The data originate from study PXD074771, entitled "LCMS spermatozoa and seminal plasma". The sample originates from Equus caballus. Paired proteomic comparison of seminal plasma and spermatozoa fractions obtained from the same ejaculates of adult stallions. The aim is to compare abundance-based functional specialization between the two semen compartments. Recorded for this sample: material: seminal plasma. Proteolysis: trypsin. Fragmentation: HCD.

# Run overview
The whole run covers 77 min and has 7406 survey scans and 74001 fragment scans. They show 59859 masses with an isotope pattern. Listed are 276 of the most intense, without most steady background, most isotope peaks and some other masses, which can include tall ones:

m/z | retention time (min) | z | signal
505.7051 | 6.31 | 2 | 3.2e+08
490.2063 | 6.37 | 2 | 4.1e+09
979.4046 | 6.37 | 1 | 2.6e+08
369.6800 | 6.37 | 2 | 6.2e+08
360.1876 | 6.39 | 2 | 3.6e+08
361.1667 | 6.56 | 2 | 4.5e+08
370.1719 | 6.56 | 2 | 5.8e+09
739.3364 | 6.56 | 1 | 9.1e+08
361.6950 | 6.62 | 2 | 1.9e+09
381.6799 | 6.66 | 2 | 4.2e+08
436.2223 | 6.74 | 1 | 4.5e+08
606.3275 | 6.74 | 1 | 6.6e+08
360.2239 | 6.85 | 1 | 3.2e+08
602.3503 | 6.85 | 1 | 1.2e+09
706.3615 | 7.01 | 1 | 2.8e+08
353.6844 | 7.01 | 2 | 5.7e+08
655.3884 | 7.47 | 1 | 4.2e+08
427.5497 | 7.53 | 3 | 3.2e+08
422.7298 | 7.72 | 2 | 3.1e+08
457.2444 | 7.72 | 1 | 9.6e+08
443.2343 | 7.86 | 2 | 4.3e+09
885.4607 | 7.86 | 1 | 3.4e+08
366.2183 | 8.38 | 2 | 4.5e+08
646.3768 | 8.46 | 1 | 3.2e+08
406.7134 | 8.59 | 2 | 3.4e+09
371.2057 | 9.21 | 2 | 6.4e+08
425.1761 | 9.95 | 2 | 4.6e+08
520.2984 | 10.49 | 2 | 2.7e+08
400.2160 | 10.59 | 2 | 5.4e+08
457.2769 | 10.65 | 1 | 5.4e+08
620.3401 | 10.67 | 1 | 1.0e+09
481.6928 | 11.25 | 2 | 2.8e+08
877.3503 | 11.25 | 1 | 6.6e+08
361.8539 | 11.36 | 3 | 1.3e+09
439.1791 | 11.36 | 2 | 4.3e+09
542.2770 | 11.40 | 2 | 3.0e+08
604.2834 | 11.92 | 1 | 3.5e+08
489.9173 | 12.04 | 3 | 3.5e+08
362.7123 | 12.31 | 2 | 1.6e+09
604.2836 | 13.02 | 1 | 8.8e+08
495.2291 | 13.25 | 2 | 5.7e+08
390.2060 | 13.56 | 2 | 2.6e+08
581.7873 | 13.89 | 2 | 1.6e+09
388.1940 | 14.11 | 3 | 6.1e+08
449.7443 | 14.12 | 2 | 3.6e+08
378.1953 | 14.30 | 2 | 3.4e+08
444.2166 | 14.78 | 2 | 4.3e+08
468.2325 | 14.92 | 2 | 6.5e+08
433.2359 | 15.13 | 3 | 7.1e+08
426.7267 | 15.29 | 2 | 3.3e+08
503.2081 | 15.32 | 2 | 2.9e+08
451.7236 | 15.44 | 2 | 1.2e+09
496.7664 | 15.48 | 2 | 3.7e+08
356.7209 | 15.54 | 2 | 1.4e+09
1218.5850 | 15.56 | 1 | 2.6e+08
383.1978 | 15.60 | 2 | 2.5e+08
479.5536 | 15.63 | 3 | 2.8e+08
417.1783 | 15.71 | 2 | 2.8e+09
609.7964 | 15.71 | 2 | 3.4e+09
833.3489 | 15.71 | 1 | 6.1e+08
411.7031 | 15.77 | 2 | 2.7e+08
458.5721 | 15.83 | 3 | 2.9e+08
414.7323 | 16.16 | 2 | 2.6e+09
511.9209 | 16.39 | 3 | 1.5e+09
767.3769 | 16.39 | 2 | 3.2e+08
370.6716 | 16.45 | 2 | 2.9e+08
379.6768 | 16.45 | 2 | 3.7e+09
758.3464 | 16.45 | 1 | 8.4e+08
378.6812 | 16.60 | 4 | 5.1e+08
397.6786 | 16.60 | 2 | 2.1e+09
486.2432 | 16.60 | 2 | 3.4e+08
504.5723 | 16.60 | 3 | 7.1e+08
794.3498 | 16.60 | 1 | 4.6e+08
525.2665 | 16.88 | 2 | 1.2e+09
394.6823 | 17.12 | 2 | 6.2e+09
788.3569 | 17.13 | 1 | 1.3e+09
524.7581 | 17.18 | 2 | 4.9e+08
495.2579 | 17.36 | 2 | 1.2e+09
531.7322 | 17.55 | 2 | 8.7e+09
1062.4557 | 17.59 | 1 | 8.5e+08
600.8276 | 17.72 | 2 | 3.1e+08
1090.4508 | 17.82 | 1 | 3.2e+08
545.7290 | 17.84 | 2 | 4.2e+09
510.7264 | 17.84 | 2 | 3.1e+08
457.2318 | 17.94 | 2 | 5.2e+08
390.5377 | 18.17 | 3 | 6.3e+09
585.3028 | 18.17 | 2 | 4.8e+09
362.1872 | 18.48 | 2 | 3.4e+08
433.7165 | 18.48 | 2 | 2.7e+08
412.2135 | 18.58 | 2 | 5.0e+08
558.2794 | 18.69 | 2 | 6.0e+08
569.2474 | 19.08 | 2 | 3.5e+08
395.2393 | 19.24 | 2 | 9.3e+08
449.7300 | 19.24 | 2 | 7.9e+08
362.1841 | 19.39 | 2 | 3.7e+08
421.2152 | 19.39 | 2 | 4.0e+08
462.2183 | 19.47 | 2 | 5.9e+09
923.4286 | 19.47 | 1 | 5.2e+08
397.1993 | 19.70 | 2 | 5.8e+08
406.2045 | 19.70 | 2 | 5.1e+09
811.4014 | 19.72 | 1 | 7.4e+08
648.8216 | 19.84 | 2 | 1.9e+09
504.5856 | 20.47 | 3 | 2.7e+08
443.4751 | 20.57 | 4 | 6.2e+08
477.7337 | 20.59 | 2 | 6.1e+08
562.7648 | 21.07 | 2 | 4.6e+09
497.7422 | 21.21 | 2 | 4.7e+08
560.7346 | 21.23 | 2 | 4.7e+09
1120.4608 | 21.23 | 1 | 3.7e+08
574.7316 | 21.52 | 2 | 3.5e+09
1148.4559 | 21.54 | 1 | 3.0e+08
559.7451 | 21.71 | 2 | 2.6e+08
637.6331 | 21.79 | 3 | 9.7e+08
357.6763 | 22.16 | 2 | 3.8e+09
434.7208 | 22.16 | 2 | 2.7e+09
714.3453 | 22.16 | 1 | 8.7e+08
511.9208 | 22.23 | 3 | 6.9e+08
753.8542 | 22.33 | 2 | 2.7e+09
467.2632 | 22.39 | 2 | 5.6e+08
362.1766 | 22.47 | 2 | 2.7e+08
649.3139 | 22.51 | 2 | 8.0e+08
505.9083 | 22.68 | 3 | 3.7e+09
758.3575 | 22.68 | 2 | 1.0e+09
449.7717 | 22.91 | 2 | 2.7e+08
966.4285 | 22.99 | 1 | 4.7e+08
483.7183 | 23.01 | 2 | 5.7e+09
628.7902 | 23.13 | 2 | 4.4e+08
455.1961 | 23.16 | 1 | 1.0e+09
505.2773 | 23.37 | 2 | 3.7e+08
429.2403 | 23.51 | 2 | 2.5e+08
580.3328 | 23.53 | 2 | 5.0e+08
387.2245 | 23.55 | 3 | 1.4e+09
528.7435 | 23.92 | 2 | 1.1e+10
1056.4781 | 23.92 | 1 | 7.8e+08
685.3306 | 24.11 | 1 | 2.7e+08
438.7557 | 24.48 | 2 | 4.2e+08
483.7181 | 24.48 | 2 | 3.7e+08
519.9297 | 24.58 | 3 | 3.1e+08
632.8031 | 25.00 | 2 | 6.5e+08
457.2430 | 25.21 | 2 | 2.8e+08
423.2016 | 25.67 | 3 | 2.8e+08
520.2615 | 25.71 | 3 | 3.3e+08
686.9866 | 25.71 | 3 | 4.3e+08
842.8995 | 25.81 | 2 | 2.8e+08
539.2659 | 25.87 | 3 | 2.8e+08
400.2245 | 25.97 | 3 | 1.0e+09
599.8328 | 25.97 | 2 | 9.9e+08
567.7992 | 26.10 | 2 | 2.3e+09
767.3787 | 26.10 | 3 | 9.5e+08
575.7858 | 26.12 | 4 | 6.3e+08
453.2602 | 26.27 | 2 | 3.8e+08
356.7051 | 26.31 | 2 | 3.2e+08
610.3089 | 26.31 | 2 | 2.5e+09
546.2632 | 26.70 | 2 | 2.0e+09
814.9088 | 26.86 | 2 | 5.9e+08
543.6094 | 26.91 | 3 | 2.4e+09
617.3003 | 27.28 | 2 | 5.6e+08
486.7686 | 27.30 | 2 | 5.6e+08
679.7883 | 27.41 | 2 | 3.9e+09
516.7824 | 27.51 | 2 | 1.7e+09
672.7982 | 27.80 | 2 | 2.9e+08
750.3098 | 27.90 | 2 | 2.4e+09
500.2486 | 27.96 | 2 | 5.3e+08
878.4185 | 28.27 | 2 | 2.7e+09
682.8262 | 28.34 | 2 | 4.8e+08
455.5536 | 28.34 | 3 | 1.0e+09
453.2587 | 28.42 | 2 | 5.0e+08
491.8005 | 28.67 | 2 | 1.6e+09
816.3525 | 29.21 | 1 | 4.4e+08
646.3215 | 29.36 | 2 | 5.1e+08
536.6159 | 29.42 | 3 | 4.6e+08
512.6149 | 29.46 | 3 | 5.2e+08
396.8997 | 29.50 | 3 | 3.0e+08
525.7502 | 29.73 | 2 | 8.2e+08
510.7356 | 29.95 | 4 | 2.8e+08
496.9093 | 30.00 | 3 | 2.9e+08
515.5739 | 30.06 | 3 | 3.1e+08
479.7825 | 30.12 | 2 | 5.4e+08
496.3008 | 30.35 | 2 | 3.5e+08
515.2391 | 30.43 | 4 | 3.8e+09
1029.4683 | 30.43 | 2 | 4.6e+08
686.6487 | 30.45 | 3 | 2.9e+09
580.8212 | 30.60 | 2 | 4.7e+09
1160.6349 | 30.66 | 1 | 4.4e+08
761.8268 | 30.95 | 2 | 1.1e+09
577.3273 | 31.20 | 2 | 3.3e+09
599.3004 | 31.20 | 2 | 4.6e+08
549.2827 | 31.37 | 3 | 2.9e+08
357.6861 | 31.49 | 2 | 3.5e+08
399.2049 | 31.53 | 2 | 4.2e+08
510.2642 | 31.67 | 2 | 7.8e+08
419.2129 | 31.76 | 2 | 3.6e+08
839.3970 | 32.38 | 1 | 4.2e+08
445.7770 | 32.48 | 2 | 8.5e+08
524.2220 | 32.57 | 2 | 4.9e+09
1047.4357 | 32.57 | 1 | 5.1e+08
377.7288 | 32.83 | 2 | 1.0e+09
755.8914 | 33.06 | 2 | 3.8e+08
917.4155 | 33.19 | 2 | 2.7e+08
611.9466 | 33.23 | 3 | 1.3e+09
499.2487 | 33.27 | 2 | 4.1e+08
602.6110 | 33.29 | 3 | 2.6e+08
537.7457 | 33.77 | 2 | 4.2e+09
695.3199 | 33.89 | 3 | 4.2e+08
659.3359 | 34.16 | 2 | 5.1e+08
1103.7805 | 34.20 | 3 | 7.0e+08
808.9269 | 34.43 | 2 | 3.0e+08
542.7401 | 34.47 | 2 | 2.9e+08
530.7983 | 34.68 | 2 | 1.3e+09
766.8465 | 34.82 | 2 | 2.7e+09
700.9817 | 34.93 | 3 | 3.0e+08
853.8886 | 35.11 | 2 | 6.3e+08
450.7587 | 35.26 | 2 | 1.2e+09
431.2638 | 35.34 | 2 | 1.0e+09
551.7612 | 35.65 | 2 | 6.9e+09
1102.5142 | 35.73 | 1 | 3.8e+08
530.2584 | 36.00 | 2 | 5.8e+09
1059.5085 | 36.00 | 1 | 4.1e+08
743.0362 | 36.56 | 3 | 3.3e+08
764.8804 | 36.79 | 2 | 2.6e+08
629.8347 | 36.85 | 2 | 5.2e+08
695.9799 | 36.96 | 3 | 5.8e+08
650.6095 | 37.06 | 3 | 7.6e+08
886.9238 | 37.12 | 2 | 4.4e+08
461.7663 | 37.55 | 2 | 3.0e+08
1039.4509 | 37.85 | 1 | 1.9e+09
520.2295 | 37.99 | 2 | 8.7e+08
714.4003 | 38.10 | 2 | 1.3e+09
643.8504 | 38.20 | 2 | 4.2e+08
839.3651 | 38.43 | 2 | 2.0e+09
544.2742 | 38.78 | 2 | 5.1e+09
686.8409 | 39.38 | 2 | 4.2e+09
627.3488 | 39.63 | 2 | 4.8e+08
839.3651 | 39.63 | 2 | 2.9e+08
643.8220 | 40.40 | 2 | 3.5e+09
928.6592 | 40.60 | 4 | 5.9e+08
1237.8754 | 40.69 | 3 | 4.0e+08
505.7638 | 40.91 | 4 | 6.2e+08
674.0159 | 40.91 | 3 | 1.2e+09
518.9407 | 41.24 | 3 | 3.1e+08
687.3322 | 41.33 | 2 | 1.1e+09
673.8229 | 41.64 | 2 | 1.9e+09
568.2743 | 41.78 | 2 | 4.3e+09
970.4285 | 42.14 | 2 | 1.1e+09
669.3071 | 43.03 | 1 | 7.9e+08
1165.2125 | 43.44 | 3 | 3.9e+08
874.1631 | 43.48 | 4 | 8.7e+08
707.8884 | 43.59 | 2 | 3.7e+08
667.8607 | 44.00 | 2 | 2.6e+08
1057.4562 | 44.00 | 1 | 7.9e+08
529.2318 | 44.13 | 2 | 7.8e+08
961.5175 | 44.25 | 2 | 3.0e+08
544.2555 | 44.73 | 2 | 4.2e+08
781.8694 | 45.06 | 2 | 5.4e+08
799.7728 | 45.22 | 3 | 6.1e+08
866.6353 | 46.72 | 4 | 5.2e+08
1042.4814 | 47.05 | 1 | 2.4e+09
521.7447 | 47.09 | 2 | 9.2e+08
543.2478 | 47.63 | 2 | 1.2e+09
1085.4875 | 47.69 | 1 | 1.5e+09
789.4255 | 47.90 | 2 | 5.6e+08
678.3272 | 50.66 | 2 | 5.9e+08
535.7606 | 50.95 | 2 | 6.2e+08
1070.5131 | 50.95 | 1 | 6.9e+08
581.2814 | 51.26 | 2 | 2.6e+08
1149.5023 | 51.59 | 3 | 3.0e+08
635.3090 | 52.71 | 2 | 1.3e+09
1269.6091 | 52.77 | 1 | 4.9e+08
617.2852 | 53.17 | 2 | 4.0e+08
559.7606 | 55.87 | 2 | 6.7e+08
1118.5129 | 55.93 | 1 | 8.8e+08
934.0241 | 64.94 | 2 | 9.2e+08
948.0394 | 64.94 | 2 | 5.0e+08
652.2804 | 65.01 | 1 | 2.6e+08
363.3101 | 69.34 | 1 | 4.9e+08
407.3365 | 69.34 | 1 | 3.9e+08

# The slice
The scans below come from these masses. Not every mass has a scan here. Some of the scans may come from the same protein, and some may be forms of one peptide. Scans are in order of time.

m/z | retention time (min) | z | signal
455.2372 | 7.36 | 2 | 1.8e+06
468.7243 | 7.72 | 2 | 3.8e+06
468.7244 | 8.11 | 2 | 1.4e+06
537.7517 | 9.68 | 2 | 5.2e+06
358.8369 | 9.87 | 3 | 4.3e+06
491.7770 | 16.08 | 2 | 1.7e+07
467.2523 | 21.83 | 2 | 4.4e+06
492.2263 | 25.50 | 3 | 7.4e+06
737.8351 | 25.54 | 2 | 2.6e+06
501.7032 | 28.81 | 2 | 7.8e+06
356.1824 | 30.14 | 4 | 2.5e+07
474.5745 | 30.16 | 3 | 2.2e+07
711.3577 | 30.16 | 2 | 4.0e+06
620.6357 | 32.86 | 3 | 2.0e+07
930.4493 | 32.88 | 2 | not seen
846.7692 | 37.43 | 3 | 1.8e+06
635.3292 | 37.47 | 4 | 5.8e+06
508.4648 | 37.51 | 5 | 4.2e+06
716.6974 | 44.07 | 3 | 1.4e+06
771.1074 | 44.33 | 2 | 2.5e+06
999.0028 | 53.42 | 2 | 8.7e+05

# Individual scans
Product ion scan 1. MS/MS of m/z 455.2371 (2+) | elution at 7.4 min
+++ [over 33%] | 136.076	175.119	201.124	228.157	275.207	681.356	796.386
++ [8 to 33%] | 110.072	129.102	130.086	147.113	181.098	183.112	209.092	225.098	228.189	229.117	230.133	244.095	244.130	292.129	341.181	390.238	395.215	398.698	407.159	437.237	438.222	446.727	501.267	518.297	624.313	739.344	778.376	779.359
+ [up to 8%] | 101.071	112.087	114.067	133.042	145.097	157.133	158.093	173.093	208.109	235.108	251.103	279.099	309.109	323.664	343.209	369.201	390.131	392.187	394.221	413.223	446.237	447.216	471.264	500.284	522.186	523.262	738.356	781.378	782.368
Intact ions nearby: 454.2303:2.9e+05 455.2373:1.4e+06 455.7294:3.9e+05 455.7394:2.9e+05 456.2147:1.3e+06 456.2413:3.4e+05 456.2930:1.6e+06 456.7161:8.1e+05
First choice: LDYQDKK
Probability correct: 0.99
Peak identities: 147.113 = y1+ +K, 275.207 = y2+ +K, 390.238 = y3+ +D, 518.297 = y4+ +Q, 681.356 = y5+ +Y, 341.181 = y5++, 796.386 = y6+ +D, 398.698 = y6++, 229.117 = b2+ +LD, 392.187 = b3+ +Y, 129.102 = y1-H2O+, 130.086 = y1-NH3+, 500.284 = y4-H2O+, 501.267 = y4-NH3+, 778.376 = y6-H2O+, 779.359 = y6-NH3+, 201.124 = a2+, 446.237 = parent-H2O++, 446.727 = parent-NH3++, 244.095 = internal QD, 244.130 = internal DK, 251.103 = internal DY-CO, 279.099 = internal DY, 292.129 = internal YQ, 407.159 = internal DYQ, 522.186 = internal DYQD, 101.071 = immonium Q, 136.076 = immonium Y

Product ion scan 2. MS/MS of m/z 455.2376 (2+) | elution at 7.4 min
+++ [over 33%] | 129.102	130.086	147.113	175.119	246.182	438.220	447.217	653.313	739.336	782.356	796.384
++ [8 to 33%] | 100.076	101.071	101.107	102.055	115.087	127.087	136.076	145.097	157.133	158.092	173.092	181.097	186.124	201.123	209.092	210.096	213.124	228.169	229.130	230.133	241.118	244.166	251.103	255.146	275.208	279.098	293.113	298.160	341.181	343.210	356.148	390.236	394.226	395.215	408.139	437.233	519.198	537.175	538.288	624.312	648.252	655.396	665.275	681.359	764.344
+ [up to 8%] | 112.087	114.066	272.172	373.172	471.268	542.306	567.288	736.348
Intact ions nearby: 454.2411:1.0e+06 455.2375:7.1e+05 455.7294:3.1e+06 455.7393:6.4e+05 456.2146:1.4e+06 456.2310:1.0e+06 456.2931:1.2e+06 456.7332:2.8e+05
Same precursor as scan 1 and at about the same time. Recurring here: that scan's y1+, y2+, y3+, y5+, y5++ and y6+.
First choice: LDYQDKK
Probability correct: 0.95
Peak identities: 147.113 = y1+ +K, 275.208 = y2+ +K, 390.236 = y3+ +D, 681.359 = y5+ +YQ, 341.181 = y5++, 796.384 = y6+ +D, 129.102 = y1-H2O+, 130.086 = y1-NH3+, 201.123 = a2+, 101.071 = immonium Q, 101.107 = immonium K, 136.076 = immonium Y

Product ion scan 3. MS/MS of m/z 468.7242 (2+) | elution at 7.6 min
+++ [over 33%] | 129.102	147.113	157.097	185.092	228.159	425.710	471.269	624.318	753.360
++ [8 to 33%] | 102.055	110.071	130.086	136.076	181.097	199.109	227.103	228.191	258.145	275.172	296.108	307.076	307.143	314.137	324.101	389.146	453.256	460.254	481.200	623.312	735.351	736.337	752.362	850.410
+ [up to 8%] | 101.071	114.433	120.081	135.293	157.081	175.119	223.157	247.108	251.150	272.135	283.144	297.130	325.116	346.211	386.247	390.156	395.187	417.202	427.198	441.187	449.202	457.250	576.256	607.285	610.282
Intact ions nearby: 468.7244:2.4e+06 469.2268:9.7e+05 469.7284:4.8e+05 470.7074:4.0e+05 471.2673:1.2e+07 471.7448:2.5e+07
First choice: SPEYNAQK
Probability correct: 0.99
Peak identities: 147.113 = y1+ +K, 275.172 = y2+ +Q, 346.211 = y3+ +A, 460.254 = y4+ +N, 623.312 = y5+ +Y, 752.362 = y6+ +E, 185.092 = b2+ +SP, 314.137 = b3+ +E, 129.102 = y1-H2O+, 130.086 = y1-NH3+, 258.145 = y2-NH3+, 157.097 = a2+, 101.071 = immonium Q, 102.055 = immonium E, 136.076 = immonium Y

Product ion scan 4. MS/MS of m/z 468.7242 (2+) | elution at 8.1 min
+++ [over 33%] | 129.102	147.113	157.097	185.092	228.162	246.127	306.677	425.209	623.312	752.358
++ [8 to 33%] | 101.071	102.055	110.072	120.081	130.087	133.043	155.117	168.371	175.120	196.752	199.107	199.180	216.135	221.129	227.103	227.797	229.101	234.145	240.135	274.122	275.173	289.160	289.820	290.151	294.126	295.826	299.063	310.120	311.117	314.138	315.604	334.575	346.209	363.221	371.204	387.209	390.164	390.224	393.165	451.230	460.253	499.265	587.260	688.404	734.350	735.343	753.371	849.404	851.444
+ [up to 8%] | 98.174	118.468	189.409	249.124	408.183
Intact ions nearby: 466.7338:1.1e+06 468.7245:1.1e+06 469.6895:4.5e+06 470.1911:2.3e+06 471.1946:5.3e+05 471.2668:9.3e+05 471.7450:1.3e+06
Same precursor as scan 3. The peaks in common include scan 3's b2+, b3+, y1+, y2+, y3+, y4+, y5+ and y6+.
First choice: SPEYNAQK
Probability correct: 0.99
Peak identities: 147.113 = y1+ +K, 275.173 = y2+ +Q, 346.209 = y3+ +A, 460.253 = y4+ +N, 623.312 = y5+ +Y, 752.358 = y6+ +E, 849.404 = y7+ +P, 425.209 = y7++, 185.092 = b2+ +SP, 314.138 = b3+ +E, 129.102 = y1-H2O+, 130.087 = y1-NH3+, 734.350 = y6-H2O+, 157.097 = a2+, 390.164 = internal PEY, 101.071 = immonium Q, 102.055 = immonium E

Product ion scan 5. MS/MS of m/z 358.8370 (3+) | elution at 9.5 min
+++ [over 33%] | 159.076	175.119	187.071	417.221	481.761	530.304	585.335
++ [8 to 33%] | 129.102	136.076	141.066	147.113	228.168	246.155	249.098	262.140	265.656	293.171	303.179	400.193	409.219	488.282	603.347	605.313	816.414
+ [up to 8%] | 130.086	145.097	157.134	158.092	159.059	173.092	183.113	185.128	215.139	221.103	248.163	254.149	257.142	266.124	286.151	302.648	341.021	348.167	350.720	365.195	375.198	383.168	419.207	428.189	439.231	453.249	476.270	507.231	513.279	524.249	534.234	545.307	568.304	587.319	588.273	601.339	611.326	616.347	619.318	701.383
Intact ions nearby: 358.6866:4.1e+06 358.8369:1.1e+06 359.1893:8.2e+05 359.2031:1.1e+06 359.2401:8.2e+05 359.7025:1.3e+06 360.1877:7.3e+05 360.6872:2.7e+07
First choice: QHVADDYAR
Probability correct: 0.99
Peak identities: 175.119 = y1+ +R, 246.155 = y2+ +A, 409.219 = y3+ +Y, 524.249 = y4+ +D, 266.124 = b2+ +QH, 365.195 = b3+ +V, 158.092 = y1-NH3+, 249.098 = b2-NH3+, 348.167 = b3-NH3+, 419.207 = b4-NH3+, 534.234 = b5-NH3+, 136.076 = immonium Y

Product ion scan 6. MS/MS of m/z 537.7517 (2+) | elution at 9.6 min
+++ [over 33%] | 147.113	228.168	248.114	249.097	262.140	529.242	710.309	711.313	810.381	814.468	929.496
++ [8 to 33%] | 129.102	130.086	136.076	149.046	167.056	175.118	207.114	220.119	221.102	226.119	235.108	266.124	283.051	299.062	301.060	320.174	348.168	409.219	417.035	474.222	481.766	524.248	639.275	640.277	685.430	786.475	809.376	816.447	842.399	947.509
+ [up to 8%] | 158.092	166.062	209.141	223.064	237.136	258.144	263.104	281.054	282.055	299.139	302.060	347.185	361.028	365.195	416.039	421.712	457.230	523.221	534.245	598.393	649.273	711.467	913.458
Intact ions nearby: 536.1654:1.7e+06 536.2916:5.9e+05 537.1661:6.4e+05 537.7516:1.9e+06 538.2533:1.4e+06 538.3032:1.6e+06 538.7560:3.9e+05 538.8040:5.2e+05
The same neutral mass as scan 5, at another charge and at about the same time. Shared peaks include that scan's b2+, b3+, y1+, y3+ and y4+.
First choice: QHVADDYAR
Probability correct: 0.99
Peak identities: 175.118 = y1+ +R, 409.219 = y3+ +YA, 524.248 = y4+ +D, 639.275 = y5+ +D, 710.309 = y6+ +A, 809.376 = y7+ +V, 266.124 = b2+ +QH, 365.195 = b3+ +V, 158.092 = y1-NH3+, 248.114 = b2-H2O+, 249.097 = b2-NH3+, 347.185 = b3-H2O+, 348.168 = b3-NH3+, 529.242 = parent-NH3++, 136.076 = immonium Y

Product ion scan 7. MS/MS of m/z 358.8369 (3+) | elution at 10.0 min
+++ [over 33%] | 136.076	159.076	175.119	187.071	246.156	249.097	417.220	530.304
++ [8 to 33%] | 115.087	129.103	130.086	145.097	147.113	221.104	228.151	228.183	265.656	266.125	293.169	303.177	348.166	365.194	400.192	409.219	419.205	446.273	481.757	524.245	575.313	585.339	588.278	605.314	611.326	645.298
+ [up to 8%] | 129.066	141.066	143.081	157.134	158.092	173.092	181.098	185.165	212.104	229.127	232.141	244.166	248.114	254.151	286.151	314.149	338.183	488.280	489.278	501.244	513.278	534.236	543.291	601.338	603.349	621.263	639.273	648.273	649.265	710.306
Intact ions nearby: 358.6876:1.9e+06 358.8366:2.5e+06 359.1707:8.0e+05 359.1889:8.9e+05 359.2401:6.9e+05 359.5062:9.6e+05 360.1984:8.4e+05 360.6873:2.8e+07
Same neutral mass as scan 6, at another charge and at about the same time. The peaks in common include that scan's b2+, b3+, y1+, y3+, y4+, y5+ and y6+.
First choice: QHVADDYAR
Probability correct: 0.99
Peak identities: 175.119 = y1+ +R, 246.156 = y2+ +A, 409.219 = y3+ +Y, 524.245 = y4+ +D, 639.273 = y5+ +D, 710.306 = y6+ +A, 266.125 = b2+ +QH, 365.194 = b3+ +V, 158.092 = y1-NH3+, 229.127 = y2-NH3+, 621.263 = y5-H2O+, 248.114 = b2-H2O+, 249.097 = b2-NH3+, 348.166 = b3-NH3+, 419.205 = b4-NH3+, 534.236 = b5-NH3+, 648.273 = b6-H2O+, 136.076 = immonium Y

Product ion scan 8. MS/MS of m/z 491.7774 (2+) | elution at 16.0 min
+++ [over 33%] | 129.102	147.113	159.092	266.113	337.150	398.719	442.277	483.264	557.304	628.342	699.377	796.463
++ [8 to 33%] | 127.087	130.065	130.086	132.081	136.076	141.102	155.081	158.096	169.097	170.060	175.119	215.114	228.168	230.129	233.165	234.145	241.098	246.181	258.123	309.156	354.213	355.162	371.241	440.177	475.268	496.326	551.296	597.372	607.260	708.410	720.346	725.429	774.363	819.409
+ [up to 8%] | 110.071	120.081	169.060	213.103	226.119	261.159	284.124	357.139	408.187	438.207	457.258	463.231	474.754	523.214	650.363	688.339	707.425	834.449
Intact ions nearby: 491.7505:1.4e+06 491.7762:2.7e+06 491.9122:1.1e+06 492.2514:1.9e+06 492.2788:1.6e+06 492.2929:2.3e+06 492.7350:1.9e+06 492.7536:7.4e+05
First choice: WAQTHLVK
Probability correct: 0.99
Peak identities: 147.113 = y1+ +K, 246.181 = y2+ +V, 496.326 = y4+ +HL, 597.372 = y5+ +T, 725.429 = y6+ +Q, 796.463 = y7+ +A, 258.123 = b2+ +WA, 129.102 = y1-H2O+, 130.086 = y1-NH3+, 228.168 = y2-H2O+, 707.425 = y6-H2O+, 708.410 = y6-NH3+, 354.213 = y6-H2O++, 607.260 = b5-NH3+, 720.346 = b6-NH3+, 819.409 = b7-NH3+, 230.129 = a2+, 483.264 = parent-NH3++, 438.207 = internal AQTH, 110.071 = immonium H, 159.092 = immonium W

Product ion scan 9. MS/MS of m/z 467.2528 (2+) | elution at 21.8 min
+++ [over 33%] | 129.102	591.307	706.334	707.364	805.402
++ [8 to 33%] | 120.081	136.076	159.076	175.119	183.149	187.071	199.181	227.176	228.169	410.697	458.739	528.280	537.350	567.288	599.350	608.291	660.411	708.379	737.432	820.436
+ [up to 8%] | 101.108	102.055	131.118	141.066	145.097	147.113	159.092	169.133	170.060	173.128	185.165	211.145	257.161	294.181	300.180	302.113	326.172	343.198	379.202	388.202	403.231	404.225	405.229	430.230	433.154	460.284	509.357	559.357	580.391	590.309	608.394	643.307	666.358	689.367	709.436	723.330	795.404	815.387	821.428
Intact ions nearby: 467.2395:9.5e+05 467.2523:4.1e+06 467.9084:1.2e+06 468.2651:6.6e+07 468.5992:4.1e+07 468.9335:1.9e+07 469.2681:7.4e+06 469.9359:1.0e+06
First choice: KVDWMVR
Probability correct: 0.99
Peak identities: 175.119 = y1+ +R, 405.229 = y3+ +MV, 591.307 = y4+ +W, 706.334 = y5+ +D, 805.402 = y6+ +V, 228.169 = b2+ +KV, 343.198 = b3+ +D, 257.161 = y2-NH3+, 388.202 = y3-NH3+, 211.145 = b2-NH3+, 326.172 = b3-NH3+, 101.108 = a1+, 458.739 = parent-NH3++, 433.154 = internal DWM, 159.092 = immonium W

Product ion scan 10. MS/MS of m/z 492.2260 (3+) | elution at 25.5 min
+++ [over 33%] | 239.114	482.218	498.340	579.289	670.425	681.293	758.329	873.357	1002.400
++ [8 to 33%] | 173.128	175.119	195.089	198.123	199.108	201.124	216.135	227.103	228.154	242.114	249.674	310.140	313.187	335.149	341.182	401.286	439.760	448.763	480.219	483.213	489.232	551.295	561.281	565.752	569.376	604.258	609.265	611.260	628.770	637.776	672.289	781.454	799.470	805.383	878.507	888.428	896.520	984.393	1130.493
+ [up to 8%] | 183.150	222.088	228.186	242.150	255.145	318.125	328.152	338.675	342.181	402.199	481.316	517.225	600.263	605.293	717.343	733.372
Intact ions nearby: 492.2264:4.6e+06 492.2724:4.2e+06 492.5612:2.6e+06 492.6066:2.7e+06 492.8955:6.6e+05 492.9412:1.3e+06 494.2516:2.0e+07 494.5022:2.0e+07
First choice: LSGSKEDFEFC[Carbamidomethyl]R
Probability correct: 0.99
Peak identities: 175.119 = y1+ +R, 335.149 = y2+ +C[Carbamidomethyl], 482.218 = y3+ +F, 611.260 = y4+ +E, 758.329 = y5+ +F, 873.357 = y6+ +D, 1002.400 = y7+ +E, 1130.493 = y8+ +K, 565.752 = y8++, 609.265 = y9++ +S, 637.776 = y10++ +G, 681.293 = y11++ +S, 201.124 = b2+ +LS, 717.343 = b7+, 318.125 = y2-NH3+, 984.393 = y7-H2O+, 600.263 = y9-H2O++, 628.770 = y10-H2O++, 672.289 = y11-H2O++, 173.128 = a2+, 198.123 = internal SK-H2O, 216.135 = internal SK, 402.199 = internal GSKE
Likely interfering peptide: THPSGVPETAPLIR, charge 3, m/z 492.27; its peaks: 239.114 = b2+, 401.286 = y3+, 480.219 = b5+, 498.340 = y4+, 569.376 = y5+, 579.289 = b6+, 670.425 = y6+, 799.470 = y7+, 805.383 = b8+, 896.520 = y8+

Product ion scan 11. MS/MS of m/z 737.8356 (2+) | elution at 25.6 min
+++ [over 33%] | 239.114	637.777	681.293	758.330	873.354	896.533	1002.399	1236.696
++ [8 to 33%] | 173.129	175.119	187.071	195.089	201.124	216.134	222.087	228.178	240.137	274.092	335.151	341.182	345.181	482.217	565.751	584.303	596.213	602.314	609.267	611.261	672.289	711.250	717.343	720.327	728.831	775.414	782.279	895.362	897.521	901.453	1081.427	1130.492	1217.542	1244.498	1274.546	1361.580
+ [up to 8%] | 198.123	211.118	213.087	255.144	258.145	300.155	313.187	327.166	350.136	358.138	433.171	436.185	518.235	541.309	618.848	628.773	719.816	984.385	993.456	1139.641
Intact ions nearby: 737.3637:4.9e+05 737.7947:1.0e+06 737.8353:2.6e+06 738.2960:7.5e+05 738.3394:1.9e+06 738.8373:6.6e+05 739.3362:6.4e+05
The same neutral mass as scan 10, in a different charge state and at about the same time. Shared peaks include scan 10's y5+, y6+, y7+, y8+, y8++, y9++, y10++ and y11++.
First choice: LSGSKEDFEFC[Carbamidomethyl]R
Probability correct: 0.99
Peak identities: 175.119 = y1+ +R, 335.151 = y2+ +C[Carbamidomethyl], 482.217 = y3+ +F, 611.261 = y4+ +E, 758.330 = y5+ +F, 873.354 = y6+ +D, 1002.399 = y7+ +E, 1130.492 = y8+ +K, 565.751 = y8++, 609.267 = y9++ +S, 1274.546 = y10+ +G, 637.777 = y10++, 1361.580 = y11+ +S, 681.293 = y11++, 201.124 = b2+ +LS, 258.145 = b3+ +G, 345.181 = b4+ +S, 602.314 = b6+ +KE, 717.343 = b7+ +D, 993.456 = b9+ +FE, 984.385 = y7-H2O+, 628.773 = y10-H2O++, 672.289 = y11-H2O++, 240.137 = b3-H2O+, 327.166 = b4-H2O+, 584.303 = b6-H2O+, 173.129 = a2+, 728.831 = parent-H2O++, 198.123 = internal SK-H2O, 216.134 = internal SK

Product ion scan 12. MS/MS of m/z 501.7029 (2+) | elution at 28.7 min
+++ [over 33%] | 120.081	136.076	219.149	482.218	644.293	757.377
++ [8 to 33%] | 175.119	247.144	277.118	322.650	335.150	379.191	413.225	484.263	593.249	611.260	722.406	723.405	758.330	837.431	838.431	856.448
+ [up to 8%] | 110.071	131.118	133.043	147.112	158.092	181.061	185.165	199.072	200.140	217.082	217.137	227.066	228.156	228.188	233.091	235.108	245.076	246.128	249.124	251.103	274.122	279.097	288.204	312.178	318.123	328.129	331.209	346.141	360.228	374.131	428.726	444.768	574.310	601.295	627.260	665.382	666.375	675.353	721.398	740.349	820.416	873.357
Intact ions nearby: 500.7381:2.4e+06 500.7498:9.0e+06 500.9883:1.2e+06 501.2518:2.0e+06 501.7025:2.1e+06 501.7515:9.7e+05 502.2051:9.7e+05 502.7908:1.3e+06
Relative to scan 10, this peptide measures about 472.26 Da lighter. Recurring here: scan 10's y1+, y2+, y3+, y4+, y5+ and y6+. Shifted by that mass: that scan's b7+ to 245.076 (b2+ here).
First choice: EDFEFC[Carbamidomethyl]R
Probability correct: 0.99
Peak identities: 175.119 = y1+ +R, 335.150 = y2+ +C[Carbamidomethyl], 482.218 = y3+ +F, 611.260 = y4+ +E, 758.330 = y5+ +F, 873.357 = y6+ +D, 245.076 = b2+ +ED, 158.092 = y1-NH3+, 318.123 = y2-NH3+, 593.249 = y4-H2O+, 227.066 = b2-H2O+, 374.131 = b3-H2O+, 217.082 = a2+, 120.081 = immonium F, 133.043 = immonium C(cam)

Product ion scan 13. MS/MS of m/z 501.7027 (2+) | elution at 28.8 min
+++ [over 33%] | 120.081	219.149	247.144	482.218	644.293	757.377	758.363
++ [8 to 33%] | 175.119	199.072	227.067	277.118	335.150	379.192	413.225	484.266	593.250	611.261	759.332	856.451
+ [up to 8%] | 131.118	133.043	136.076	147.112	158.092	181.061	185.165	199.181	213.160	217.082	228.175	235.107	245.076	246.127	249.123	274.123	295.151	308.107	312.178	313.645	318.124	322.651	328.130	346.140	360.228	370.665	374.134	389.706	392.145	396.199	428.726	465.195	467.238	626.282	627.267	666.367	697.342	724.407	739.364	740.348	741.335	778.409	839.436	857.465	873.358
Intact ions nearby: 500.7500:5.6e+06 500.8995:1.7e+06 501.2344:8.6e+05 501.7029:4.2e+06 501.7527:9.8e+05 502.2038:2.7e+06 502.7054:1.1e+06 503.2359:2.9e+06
The same precursor as scan 12 and at about the same time. Shared peaks include that scan's b2+, y1+, y2+, y3+, y4+ and y6+.
First choice: EDFEFC[Carbamidomethyl]R
Probability correct: 0.99
Peak identities: 175.119 = y1+ +R, 335.150 = y2+ +C[Carbamidomethyl], 482.218 = y3+ +F, 611.261 = y4+ +E, 873.358 = y6+ +DF, 245.076 = b2+ +ED, 392.145 = b3+ +F, 158.092 = y1-NH3+, 318.124 = y2-NH3+, 465.195 = y3-NH3+, 593.250 = y4-H2O+, 370.665 = y5-H2O++, 227.067 = b2-H2O+, 374.134 = b3-H2O+, 217.082 = a2+, 120.081 = immonium F, 133.043 = immonium C(cam)

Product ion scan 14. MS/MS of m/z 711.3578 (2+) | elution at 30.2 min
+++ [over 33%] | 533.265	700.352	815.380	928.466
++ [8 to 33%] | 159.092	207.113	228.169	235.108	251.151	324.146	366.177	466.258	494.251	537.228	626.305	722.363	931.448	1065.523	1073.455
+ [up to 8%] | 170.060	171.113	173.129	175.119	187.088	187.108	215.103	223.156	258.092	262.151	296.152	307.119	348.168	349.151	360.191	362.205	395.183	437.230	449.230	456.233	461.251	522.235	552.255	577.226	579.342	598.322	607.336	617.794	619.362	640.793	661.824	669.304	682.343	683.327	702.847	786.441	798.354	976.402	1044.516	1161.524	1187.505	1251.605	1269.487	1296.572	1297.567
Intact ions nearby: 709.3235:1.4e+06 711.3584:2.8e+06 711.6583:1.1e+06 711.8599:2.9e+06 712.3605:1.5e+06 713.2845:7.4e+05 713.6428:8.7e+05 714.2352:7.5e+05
First choice: VAWHIDPFGHSR
Probability correct: 0.99
Peak identities: 175.119 = y1+ +R, 262.151 = y2+ +S, 456.233 = y4+ +GH, 700.352 = y6+ +PF, 815.380 = y7+ +D, 928.466 = y8+ +I, 1065.523 = y9+ +H, 533.265 = y9++, 1251.605 = y10+ +W, 626.305 = y10++, 661.824 = y11++ +A, 171.113 = b2+ +VA, 494.251 = b4+ +WH, 607.336 = b5+ +I, 722.363 = b6+ +D, 682.343 = y6-H2O+, 683.327 = y6-NH3+, 798.354 = y7-NH3+, 617.794 = y10-NH3++, 466.258 = a4+, 579.342 = a5+, 702.847 = parent-NH3++, 223.156 = internal HI-CO, 251.151 = internal HI, 296.152 = internal WH-CO, 324.146 = internal WH, 366.177 = internal HID, 395.183 = internal AWH, 437.230 = internal WHI, 552.255 = internal WHID, 159.092 = immonium W

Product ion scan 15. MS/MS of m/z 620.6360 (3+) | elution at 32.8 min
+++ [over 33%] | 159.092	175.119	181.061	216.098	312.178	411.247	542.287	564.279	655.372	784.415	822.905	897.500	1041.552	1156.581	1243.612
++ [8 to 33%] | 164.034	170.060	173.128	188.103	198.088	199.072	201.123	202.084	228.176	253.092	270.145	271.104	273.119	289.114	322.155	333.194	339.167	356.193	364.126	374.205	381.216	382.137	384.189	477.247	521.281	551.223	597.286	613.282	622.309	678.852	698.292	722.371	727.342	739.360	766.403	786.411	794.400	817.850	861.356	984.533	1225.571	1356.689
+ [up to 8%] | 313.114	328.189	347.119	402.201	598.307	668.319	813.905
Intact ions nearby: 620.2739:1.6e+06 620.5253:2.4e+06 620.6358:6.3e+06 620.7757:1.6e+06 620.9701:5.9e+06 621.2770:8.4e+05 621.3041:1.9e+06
First choice: SQGGSSLSDGSLELMVHR
Probability correct: 0.99
Peak identities: 175.119 = y1+ +R, 312.178 = y2+ +H, 411.247 = y3+ +V, 542.287 = y4+ +M, 655.372 = y5+ +L, 328.189 = y5++, 784.415 = y6+ +E, 897.500 = y7+ +L, 984.533 = y8+ +S, 1041.552 = y9+ +G, 521.281 = y9++, 1156.581 = y10+ +D, 1243.612 = y11+ +S, 622.309 = y11++, 1356.689 = y12+ +L, 678.852 = y12++, 722.371 = y13++ +S, 794.400 = y15++ +GS, 822.905 = y16++ +G, 216.098 = b2+ +SQ, 273.119 = b3+ +G, 766.403 = y6-H2O+, 813.905 = y16-H2O++, 198.088 = b2-H2O+, 199.072 = b2-NH3+, 313.114 = b4-NH3+, 188.103 = a2+, 173.128 = internal SL-CO, 201.123 = internal SL, 202.084 = internal GGS, 289.114 = internal GGSS, 347.119 = internal SDGS

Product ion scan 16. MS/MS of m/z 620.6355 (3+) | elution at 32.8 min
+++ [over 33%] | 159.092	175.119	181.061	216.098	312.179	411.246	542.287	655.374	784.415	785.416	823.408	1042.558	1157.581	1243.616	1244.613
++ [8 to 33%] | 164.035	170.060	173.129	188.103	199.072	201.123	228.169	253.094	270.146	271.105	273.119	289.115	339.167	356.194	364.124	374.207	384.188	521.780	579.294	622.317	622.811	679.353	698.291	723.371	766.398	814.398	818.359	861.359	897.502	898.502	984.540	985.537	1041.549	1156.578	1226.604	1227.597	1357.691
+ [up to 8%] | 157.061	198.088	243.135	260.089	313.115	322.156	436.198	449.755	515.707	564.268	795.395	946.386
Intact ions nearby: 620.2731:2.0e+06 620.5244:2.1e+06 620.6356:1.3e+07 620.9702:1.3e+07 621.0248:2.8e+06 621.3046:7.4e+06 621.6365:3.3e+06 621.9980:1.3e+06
The same precursor as scan 15 and at about the same time. The peaks in common include scan 15's y5+, y6+, y7+, y8+, y9+, y10+, y11+ and y11++.
First choice: SQGGSSLSDGSLELMVHR
Probability correct: 0.99
Peak identities: 175.119 = y1+ +R, 312.179 = y2+ +H, 411.246 = y3+ +V, 542.287 = y4+ +M, 655.374 = y5+ +L, 784.415 = y6+ +E, 897.502 = y7+ +L, 984.540 = y8+ +S, 1041.549 = y9+ +G, 1156.578 = y10+ +D, 1243.616 = y11+ +S, 622.317 = y11++, 216.098 = b2+ +SQ, 273.119 = b3+ +G, 766.398 = y6-H2O+, 814.398 = y16-NH3++, 198.088 = b2-H2O+, 199.072 = b2-NH3+, 313.115 = b4-NH3+, 946.386 = b11-NH3+, 188.103 = a2+, 173.129 = internal SL-CO, 201.123 = internal SL, 243.135 = internal LE, 260.089 = internal SDG, 289.115 = internal GGSS

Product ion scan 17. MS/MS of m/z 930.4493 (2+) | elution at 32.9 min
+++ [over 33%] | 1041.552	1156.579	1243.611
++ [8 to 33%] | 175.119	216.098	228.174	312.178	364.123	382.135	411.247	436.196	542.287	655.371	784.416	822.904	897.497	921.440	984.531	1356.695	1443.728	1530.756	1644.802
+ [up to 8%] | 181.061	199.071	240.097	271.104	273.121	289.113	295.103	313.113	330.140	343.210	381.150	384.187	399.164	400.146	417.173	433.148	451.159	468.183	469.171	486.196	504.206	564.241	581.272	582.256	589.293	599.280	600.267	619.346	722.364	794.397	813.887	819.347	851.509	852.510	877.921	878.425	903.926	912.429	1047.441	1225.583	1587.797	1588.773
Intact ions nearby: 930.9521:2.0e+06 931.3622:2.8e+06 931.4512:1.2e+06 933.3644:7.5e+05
The same neutral mass as scan 16, in a different charge state and at about the same time. Shared peaks include scan 16's y4+, y5+, y6+, y7+, y8+, y9+, y10+ and y11+.
First choice: SQGGSSLSDGSLELMVHR
Probability correct: 0.99
Peak identities: 175.119 = y1+ +R, 312.178 = y2+ +H, 411.247 = y3+ +V, 542.287 = y4+ +M, 655.371 = y5+ +L, 784.416 = y6+ +E, 897.497 = y7+ +L, 984.531 = y8+ +S, 1041.552 = y9+ +G, 1156.579 = y10+ +D, 1243.611 = y11+ +S, 1356.695 = y12+ +L, 1443.728 = y13+ +S, 722.364 = y13++, 1530.756 = y14+ +S, 794.397 = y15++ +G, 1644.802 = y16+ +G, 822.904 = y16++, 216.098 = b2+ +SQ, 273.121 = b3+ +G, 330.140 = b4+ +G, 417.173 = b5+ +S, 504.206 = b6+ +S, 819.347 = b9+ +LSD, 877.921 = y17-H2O++, 878.425 = y17-NH3++, 199.071 = b2-NH3+, 313.113 = b4-NH3+, 399.164 = b5-H2O+, 400.146 = b5-NH3+, 486.196 = b6-H2O+, 599.280 = b7-H2O+, 600.267 = b7-NH3+, 921.440 = parent-H2O++, 289.113 = internal GGSS

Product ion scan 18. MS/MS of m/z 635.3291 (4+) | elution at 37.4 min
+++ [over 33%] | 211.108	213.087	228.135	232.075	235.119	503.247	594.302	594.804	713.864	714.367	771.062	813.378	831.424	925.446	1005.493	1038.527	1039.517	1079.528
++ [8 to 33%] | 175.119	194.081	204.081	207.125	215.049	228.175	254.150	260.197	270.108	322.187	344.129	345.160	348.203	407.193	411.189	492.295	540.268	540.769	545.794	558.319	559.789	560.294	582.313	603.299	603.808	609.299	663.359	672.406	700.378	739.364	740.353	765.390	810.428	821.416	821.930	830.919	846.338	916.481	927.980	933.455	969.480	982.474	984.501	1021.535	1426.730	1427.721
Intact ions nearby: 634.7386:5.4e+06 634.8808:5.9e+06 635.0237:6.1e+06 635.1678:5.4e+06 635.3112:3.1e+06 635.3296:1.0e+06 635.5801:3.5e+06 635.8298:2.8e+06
First choice: VQPDMLNVHLLAHTHDDVGWLK
Probability correct: 0.90
Peak identities: 260.197 = y2+ +LK, 969.480 = y8+, 927.980 = y16++, 771.062 = y20+++, 228.135 = b2+ +VQ, 211.108 = b2-NH3+

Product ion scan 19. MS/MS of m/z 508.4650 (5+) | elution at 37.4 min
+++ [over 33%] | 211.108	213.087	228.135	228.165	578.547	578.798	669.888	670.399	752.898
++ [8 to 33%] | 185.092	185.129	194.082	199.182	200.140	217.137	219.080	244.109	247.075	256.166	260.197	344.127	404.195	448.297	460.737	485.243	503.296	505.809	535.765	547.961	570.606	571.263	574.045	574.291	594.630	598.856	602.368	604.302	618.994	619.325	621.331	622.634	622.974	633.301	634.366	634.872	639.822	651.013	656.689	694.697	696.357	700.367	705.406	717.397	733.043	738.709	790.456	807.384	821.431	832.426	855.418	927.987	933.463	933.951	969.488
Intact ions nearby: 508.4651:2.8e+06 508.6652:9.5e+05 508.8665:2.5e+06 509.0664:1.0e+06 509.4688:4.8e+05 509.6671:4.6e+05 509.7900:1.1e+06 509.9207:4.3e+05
The same neutral mass as scan 18, in a different charge state and at about the same time. Shared peaks include scan 18's b2+, y2+, y8+ and y16++.
First choice: VQPDMLNVHLLAHTHDDVGWLK
Probability correct: 0.99
Peak identities: 260.197 = y2+ +LK, 503.296 = y4+ +GW, 602.368 = y5+ +V, 717.397 = y6+ +D, 832.426 = y7+ +D, 969.488 = y8+ +H, 485.243 = y8++, 535.765 = y9++ +T, 604.302 = y10++ +H, 639.822 = y11++ +A, 696.357 = y12++ +L, 752.898 = y13++ +L, 821.431 = y14++ +H, 547.961 = y14+++, 927.987 = y16++ +NV, 618.994 = y16+++, 656.689 = y17+++ +L, 700.367 = y18+++ +M, 738.709 = y19+++ +D, 228.135 = b2+ +VQ, 571.263 = b5+ +PDM, 574.291 = b10++, 211.108 = b2-NH3+, 200.140 = a2+, 185.092 = internal PD-CO, 185.129 = internal LA, 213.087 = internal PD, 219.080 = internal DM-CO, 244.109 = internal GW, 247.075 = internal DM, 344.127 = internal PDM, 619.325 = y16+++ 13C

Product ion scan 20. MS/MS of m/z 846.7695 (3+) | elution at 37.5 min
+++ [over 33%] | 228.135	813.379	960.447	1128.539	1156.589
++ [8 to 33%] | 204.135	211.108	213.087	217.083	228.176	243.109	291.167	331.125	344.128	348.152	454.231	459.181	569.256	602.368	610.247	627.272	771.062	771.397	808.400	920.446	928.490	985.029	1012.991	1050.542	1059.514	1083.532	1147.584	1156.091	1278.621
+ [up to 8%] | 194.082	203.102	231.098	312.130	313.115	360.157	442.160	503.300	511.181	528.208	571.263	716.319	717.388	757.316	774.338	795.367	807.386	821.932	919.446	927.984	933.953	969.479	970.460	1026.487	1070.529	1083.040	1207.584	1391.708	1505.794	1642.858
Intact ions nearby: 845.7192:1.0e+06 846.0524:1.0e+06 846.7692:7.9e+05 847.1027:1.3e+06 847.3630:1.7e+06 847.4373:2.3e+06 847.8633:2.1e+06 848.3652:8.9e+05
Same neutral mass as scan 18, at another charge and at about the same time. Shared peaks include that scan's b2+, y8+, y16++ and y20+++.
First choice: VQPDMLNVHLLAHTHDDVGWLK
Probability correct: 0.99
Peak identities: 503.300 = y4+, 602.368 = y5+ +V, 717.388 = y6+ +D, 969.479 = y8+ +HD, 1070.529 = y9+ +T, 1207.584 = y10+ +H, 1278.621 = y11+ +A, 1391.708 = y12+ +L, 927.984 = y16++, 1156.091 = y20++, 771.062 = y20+++, 228.135 = b2+ +VQ, 571.263 = b5+ +PDM, 1147.584 = b10+, 211.108 = b2-NH3+, 960.447 = b17-NH3++, 344.128 = internal PDM, 360.157 = internal DML, 771.397 = y20+++ 13C, 928.490 = y16++ 13C, 1156.589 = y20++ 13C

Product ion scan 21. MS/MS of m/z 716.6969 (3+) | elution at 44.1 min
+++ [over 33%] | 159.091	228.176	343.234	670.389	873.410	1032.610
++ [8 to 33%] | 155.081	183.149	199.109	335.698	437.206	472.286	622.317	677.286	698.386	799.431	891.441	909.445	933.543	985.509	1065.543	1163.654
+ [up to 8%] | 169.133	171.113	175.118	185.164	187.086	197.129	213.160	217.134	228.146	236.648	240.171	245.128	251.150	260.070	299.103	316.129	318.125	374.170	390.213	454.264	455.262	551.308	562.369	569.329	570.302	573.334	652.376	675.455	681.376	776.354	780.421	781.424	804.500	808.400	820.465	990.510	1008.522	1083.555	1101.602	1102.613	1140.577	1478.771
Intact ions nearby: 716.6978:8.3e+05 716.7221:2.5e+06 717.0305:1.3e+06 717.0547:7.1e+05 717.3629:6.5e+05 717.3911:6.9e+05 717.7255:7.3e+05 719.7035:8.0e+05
First choice: HLELEWTVGPIPVGDDWGK
Probability correct: 0.99
Peak identities: 390.213 = y3+ +WGK, 677.286 = y6+ +GDD, 776.354 = y7+ +V, 873.410 = y8+ +P, 437.206 = y8++, 1083.555 = y10+ +PI, 1140.577 = y11+ +G, 251.150 = b2+ +HL, 622.317 = b5+ +ELE, 808.400 = b6+ +W, 909.445 = b7+ +T, 1008.522 = b8+ +V, 1065.543 = b9+ +G, 891.441 = b7-H2O+, 990.510 = b8-H2O+, 159.091 = immonium W
Likely interfering peptide: LVVLHLEEVMWEPTPSLR, charge 3, m/z 716.72; its peaks: 175.118 = y1+, 213.160 = b2+, 472.286 = y4+, 562.369 = b5+, 573.334 = y5+, 670.389 = y6+, 675.455 = b6+, 799.431 = y7+, 804.500 = b7+, 933.543 = b8+, 985.509 = y8+, 1032.610 = b9+, 1163.654 = b10+, 1478.771 = b12+

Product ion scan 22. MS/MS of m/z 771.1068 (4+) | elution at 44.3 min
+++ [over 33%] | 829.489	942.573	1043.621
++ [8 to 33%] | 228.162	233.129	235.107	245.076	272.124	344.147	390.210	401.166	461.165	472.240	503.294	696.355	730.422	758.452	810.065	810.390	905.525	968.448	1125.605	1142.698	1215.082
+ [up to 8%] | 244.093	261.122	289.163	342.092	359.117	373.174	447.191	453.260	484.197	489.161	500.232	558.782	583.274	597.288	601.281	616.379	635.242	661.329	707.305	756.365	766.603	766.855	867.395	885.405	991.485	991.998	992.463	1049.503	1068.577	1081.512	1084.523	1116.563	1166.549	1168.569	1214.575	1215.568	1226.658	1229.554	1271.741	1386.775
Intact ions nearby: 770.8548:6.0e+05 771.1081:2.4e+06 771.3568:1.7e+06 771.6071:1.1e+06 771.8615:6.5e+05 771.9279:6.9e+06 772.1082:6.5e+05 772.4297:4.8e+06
First choice: QDDFFPYADGPHMFWTGYFSSRPALK picked at isotope +1
Probability correct: 0.90
Peak identities: 758.452 = y7+, 905.525 = y8+ +F, 453.260 = y8++, 1068.577 = y9+ +Y, 1125.605 = y10+ +G, 1226.658 = y11+ +T, 991.485 = y17++, 661.329 = y17+++, 1084.523 = y19++ +AD, 1214.575 = y21++ +PY, 810.065 = y21+++, 244.093 = b2+ +QD, 359.117 = b3+ +D, 342.092 = b3-NH3+, 489.161 = b4-NH3+, 635.242 = b5-H2O+, 766.603 = parent-NH3++++, 766.855 = parent-NH3++++ 13C, 1215.082 = y21++ 13C

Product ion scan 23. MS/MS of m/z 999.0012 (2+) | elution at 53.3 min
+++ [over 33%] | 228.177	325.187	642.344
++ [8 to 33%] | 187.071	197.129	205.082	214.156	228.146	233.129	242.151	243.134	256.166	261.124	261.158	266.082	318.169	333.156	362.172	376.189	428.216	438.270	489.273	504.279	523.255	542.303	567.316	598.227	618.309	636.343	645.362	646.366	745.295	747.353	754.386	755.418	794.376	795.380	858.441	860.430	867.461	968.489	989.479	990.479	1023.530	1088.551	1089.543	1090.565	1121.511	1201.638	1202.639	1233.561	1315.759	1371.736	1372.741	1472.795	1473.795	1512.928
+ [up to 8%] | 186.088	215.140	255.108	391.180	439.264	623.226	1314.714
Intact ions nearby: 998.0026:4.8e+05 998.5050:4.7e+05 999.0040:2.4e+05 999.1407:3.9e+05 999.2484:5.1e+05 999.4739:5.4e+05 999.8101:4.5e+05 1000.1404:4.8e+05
First choice: FDPYTGLLVELENLDEK picked at isotope +2
Probability correct: 0.90
Peak identities: 391.180 = y3+ +DEK, 618.309 = y5+ +NL, 747.353 = y6+ +E, 860.430 = y7+ +L, 989.479 = y8+ +E, 1088.551 = y9+ +V, 1201.638 = y10+ +L, 1314.714 = y11+ +L, 1371.736 = y12+ +G, 1472.795 = y13+ +T, 794.376 = b7+, 858.441 = y15-NH3++, 795.380 = b7+ 13C, 990.479 = y8+ 13C, 1202.639 = y10+ 13C, 1372.741 = y12+ 13C, 1473.795 = y13+ 13C

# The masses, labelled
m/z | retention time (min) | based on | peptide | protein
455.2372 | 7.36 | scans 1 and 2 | LDYQDKK | MAN2B1
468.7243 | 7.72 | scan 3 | SPEYNAQK | MAN2B1
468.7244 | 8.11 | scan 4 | SPEYNAQK | MAN2B1
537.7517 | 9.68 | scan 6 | QHVADDYAR | MAN2B1
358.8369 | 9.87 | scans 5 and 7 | QHVADDYAR | MAN2B1
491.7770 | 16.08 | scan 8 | WAQTHLVK | MAN2B1
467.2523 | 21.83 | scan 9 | KVDWMVR | MAN2B1
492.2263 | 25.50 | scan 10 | LSGSKEDFEFC[Carbamidomethyl]R | MAN2B1
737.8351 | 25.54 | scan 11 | LSGSKEDFEFC[Carbamidomethyl]R | MAN2B1
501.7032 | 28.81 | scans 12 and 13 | EDFEFC[Carbamidomethyl]R | MAN2B1
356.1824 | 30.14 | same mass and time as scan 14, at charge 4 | VAWHIDPFGHSR | MAN2B1
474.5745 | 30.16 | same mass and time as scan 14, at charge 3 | VAWHIDPFGHSR | MAN2B1
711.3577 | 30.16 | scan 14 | VAWHIDPFGHSR | MAN2B1
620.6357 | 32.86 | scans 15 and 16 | SQGGSSLSDGSLELMVHR | MAN2B1
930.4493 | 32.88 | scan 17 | SQGGSSLSDGSLELMVHR | MAN2B1
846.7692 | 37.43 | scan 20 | VQPDMLNVHLLAHTHDDVGWLK | MAN2B1
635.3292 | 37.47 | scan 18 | VQPDMLNVHLLAHTHDDVGWLK | MAN2B1
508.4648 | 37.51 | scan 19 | VQPDMLNVHLLAHTHDDVGWLK | MAN2B1
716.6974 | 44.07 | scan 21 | HLELEWTVGPIPVGDDWGK | MAN2B1
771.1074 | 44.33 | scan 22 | QDDFFPYADGPHMFWTGYFSSRPALK picked at isotope +1 | MAN2B1
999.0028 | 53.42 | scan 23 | FDPYTGLLVELENLDEK picked at isotope +2 | MAN2B1

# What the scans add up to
- Scans 1, 2, 3, 4, 5, 6, 7, 8, 9, 10, 11, 12, 13, 14, 15, 16, 17, 18, 19, 20, 21, 22 and 23: 13 peptides of Alpha-mannosidase (MAN2B1, A0A3Q2L4I6). These scans cover residues 59-80, 192-203, 222-228, 285-292, 376-401, 457-465, 485-496, 523-529, 614-630, 673-680, 707-725 and 796-813 of its 1012 residues.